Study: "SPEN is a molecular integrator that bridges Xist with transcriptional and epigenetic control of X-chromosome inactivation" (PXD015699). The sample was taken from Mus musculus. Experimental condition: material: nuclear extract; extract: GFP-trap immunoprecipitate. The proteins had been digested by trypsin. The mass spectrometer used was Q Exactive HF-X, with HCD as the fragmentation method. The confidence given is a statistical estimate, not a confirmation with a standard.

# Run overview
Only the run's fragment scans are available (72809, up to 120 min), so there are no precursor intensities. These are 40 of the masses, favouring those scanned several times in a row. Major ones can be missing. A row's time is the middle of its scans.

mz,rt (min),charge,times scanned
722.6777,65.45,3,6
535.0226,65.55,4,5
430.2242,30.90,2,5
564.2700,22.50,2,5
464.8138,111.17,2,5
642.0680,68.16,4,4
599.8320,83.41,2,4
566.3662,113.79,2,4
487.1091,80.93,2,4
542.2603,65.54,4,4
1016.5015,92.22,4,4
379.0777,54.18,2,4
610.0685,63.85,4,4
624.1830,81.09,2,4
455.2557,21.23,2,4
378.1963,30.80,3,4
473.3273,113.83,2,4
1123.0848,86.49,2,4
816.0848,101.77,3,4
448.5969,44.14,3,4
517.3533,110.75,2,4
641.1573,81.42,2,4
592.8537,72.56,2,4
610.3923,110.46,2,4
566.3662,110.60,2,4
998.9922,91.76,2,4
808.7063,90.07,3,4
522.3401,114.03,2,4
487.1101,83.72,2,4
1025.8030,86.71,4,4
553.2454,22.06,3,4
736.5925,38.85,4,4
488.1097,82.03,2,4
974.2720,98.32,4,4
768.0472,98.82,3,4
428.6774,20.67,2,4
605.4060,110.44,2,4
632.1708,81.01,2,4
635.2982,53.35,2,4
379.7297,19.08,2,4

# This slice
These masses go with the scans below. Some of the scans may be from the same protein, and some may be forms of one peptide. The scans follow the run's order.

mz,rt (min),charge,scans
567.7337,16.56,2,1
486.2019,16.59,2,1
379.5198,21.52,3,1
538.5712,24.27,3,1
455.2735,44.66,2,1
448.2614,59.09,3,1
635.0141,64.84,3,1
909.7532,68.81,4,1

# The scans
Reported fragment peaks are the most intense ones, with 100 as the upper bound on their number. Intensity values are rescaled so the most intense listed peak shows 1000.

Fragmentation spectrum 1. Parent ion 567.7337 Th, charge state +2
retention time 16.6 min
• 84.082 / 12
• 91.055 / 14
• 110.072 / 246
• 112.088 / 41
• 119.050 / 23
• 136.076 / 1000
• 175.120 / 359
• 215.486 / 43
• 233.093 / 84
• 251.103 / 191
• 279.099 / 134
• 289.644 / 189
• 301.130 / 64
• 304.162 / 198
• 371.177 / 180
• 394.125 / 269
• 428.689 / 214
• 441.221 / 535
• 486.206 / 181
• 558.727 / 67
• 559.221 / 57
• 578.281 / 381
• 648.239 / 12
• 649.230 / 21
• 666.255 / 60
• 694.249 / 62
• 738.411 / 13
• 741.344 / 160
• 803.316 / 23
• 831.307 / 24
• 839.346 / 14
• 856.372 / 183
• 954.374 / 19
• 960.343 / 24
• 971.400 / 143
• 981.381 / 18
Possible identities:
1. YDDYHHER, probability 99%
Source protein: Splicing factor 1 (Sf1, F6SRV1)
Ion assignments: y1 175.120 | y2 304.162 | y3 441.221 | y4 578.281 | y4(2+) 289.644 | y5 741.344 | y5(2+) 371.177 | y6 856.372 | y6(2+) 428.689 | y7 971.400 | y7(2+) 486.206 | b2 279.099 | b3 394.125 | b5 694.249 | b6 831.307 | b7 960.343 | y6-17 839.346 | y7-17 954.374 | a2 251.103 | a5 666.255 | a6 803.316 | prec-18(2+) 558.727 | prec-17(2+) 559.221 | int YH 301.130 | H immonium 110.072 | R-17 immonium 112.088 | Y immonium 136.076

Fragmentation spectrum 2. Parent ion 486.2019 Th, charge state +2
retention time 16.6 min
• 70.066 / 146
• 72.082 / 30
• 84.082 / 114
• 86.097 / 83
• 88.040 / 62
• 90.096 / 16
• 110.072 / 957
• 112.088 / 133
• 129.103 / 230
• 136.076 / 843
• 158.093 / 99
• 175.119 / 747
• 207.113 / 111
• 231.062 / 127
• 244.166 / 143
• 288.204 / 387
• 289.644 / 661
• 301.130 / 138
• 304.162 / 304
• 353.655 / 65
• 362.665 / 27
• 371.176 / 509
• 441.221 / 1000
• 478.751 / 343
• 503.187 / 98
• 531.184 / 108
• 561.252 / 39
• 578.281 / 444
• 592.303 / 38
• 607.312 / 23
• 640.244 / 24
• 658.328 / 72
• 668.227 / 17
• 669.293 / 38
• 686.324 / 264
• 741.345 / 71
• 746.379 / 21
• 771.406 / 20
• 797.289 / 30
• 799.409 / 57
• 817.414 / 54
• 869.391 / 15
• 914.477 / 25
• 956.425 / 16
Relative to scan 1, the neutral mass is about 163.06 Da lighter. Shared peaks include scan 1's y1, y2, y3, y4, y4(2+), y5 and y5(2+). Shifted by that mass: that scan's b3 to 231.062 (b2 here), b5 to 531.184 (b4 here), b7 to 797.289 (b6 here).
Possible identities:
1. DDYHHER, probability 98%
Source protein: Splicing factor 1 (Sf1, F6SRV1)
Ion assignments: y1 175.119 | y2 304.162 | y3 441.221 | y4 578.281 | y4(2+) 289.644 | y5 741.345 | y5(2+) 371.176 | b2 231.062 | b4 531.184 | b6 797.289 | y1-17 158.093 | y4-17 561.252 | y5-17(2+) 362.665 | a1 88.040 | a4 503.187 | int YH 301.130 | H immonium 110.072 | R-17 immonium 112.088 | Y immonium 136.076

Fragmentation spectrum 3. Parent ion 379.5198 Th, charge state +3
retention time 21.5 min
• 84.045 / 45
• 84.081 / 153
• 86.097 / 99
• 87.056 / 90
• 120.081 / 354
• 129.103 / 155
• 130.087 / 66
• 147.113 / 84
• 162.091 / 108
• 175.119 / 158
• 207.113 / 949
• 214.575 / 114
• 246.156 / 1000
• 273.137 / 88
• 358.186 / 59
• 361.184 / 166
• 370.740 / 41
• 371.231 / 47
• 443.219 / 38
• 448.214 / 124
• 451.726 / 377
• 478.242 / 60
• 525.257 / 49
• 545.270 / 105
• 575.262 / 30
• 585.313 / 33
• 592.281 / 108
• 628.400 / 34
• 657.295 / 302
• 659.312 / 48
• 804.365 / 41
Possible identities:
1. SFSRNPSDAR, probability 99%
Source protein: Splicing factor 1 (Sf1, F6SRV1)
Ion assignments: y1 175.119 | y2 246.156 | y3 361.184 | y4 448.214 | y5 545.270 | y5(2+) 273.137 | y6 659.312 | y8(2+) 451.726 | y9(2+) 525.257 | b4 478.242 | b5 592.281 | b5-17 575.262 | a2 207.113 | int SRN 358.186 | N immonium 87.056 | F immonium 120.081

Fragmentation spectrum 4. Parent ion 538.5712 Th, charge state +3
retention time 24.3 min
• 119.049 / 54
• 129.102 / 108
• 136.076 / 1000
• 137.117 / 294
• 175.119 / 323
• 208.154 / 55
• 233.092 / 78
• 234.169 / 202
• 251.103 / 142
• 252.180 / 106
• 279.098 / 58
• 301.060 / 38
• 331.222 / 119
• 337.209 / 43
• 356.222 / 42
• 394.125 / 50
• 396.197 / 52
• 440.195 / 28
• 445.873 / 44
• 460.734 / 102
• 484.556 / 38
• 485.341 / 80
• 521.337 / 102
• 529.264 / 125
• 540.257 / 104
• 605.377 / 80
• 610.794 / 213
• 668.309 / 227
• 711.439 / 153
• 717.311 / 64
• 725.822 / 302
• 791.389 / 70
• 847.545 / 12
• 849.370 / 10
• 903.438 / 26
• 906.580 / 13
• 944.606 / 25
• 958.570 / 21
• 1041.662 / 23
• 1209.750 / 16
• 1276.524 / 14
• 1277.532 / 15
Against scan 1, the neutral mass is about 479.24 Da heavier. The peaks in common include scan 1's b2, b3 and y1. Shifted by that mass, divided by the ion's charge: that scan's y4(2+) to 529.264 (y7(2+) here), y5(2+) to 610.794 (y8(2+) here), y6(2+) to 668.309 (y9(2+) here), y7(2+) to 725.822 (y10(2+) here).
Possible identities:
1. YDDYHHERWHR, probability 99%
Source protein: Splicing factor 1 (Sf1, F6SRV1)
Ion assignments: y1 175.119 | y6(2+) 460.734 | y7(2+) 529.264 | y8(2+) 610.794 | y9(2+) 668.309 | y9(3+) 445.873 | y10(2+) 725.822 | b2 279.098 | b3 394.125 | y6-17 903.438 | y10-17(2+) 717.311 | a2 251.103 | Y immonium 136.076

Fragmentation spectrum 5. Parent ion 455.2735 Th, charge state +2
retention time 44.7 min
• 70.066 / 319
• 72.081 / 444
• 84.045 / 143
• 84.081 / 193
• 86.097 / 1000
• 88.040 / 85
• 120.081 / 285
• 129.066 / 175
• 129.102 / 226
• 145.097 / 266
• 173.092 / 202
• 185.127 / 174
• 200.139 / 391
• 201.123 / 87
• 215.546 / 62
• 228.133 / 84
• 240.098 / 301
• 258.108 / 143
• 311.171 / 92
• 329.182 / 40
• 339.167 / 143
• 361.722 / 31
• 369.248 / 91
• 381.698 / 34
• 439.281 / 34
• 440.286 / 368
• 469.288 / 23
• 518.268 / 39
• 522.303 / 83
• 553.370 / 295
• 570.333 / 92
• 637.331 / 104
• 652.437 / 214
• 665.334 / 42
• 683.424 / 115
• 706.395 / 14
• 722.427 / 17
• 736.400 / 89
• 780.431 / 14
Possible identities: no confident match

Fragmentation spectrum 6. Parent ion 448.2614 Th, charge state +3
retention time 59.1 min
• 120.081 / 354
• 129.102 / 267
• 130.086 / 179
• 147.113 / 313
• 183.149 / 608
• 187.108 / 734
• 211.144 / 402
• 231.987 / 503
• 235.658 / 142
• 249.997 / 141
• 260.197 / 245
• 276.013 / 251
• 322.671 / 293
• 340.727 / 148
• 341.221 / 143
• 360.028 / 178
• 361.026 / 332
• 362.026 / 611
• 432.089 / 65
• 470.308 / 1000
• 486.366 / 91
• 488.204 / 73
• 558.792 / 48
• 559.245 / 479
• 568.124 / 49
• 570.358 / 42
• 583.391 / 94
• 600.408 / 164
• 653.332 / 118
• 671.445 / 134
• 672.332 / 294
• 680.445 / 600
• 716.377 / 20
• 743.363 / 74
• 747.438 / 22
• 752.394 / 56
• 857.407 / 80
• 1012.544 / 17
Possible identities:
1. ASREDLANLLLK, probability 99%
Source protein: NACHT, LRR and PYD domains-containing protein 4C (Nlrp4c, Q3TKR3) (or a close relative)
Ion assignments: y1 147.113 | y2 260.197 | y4 486.366 | y5 600.408 | y6 671.445 | b5 559.245 | b6 672.332 | b7 743.363 | b8 857.407 | y1-18 129.102 | y1-17 130.086 | int NLL 341.221

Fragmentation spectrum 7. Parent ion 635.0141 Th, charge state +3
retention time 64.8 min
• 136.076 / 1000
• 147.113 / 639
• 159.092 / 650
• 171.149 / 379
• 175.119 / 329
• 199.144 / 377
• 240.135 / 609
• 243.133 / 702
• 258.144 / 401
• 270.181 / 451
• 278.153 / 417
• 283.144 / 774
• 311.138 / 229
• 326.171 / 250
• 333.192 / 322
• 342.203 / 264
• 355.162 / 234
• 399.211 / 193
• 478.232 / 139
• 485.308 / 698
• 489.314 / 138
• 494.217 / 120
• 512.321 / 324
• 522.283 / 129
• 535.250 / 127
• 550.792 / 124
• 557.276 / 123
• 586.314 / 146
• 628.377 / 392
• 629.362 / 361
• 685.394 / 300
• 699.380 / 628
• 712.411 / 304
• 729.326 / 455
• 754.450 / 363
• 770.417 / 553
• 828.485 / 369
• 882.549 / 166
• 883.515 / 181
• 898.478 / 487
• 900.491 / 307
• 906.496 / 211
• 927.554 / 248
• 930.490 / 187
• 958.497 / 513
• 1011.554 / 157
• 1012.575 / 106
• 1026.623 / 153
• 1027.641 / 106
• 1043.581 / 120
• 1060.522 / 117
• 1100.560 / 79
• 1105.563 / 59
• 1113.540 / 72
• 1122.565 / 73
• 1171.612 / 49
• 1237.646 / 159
Possible identities:
1. VVAAPVEPEQLAGPELQR, probability 90%
Source protein: Peptide deformylase, mitochondrial (Pdf, S4R2K0)
Ion assignments: y1 175.119 | y6 699.380 | y7 770.417 | y9 1011.554 | y11 1237.646 | b2 199.144 | b3 270.181 | a2 171.149
Another precursor seems to contribute: LRIEIEKLQWLHQQELAEMK/4 at m/z 634.60, with y1 147.113 | y2 278.153 | y4 478.232 | b4 512.321 | b6 754.450 | y9 1113.540

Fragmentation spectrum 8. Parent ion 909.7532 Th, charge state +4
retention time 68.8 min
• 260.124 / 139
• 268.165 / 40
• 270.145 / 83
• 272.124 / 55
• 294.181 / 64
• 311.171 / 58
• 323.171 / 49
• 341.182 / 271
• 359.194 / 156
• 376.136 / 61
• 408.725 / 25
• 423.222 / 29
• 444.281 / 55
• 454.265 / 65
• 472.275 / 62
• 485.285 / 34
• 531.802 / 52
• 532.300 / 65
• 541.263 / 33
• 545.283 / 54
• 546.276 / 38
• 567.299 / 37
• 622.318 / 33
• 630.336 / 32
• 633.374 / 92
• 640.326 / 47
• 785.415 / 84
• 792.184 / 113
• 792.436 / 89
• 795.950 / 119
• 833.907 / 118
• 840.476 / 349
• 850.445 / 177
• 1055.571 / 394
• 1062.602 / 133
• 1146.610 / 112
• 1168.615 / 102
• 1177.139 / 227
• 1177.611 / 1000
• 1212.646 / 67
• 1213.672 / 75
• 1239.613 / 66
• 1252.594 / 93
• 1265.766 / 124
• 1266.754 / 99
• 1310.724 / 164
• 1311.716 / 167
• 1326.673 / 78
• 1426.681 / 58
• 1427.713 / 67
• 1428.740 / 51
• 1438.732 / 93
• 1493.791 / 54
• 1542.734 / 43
Possible identities:
1. SISALPVNPHPVPPRGPTDLPPMPVTKPIQMVPR, probability 60%
2. another sequence or form, probability 40%
Source protein: Roquin-1 (Rc3h1, Q4VGL6), if the peptide is right
Ion assignments: y5 630.336 | y7 840.476 | y11(2+) 633.374 | y14(2+) 795.950 | y22(2+) 1212.646 | y24(2+) 1310.724 | y29(3+) 1055.571 | b4 359.194 | b5 472.275 | b3-18 270.145 | b4-18 341.182 | b5-18 454.265 | b23-18(2+) 1177.139 | b23-17(2+) 1177.611 | a5 444.281 | int PVP 294.181 | int PVN 311.171 | int DLPP 423.222 | int PVNPH 545.283

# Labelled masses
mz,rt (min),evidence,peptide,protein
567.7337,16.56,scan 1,YDDYHHER,Sf1
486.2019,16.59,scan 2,DDYHHER,Sf1
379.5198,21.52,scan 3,SFSRNPSDAR,Sf1
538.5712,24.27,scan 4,YDDYHHERWHR,Sf1
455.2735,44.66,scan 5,unknown,-
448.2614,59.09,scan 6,ASREDLANLLLK,Nlrp4c (or a close relative)
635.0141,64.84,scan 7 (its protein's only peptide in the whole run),VVAAPVEPEQLAGPELQR,Pdf (rests on one peptide)
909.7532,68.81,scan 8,SISALPVNPHPVPPRGPTDLPPMPVTKPIQMVPR (uncertain),"Rc3h1, if the peptide is right"

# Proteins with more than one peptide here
- Scans 1, 2, 3 and 4: 4 peptides of Splicing factor 1 (Sf1, F6SRV1). These scans cover residues 132-142 and 156-165 of its 171 residues.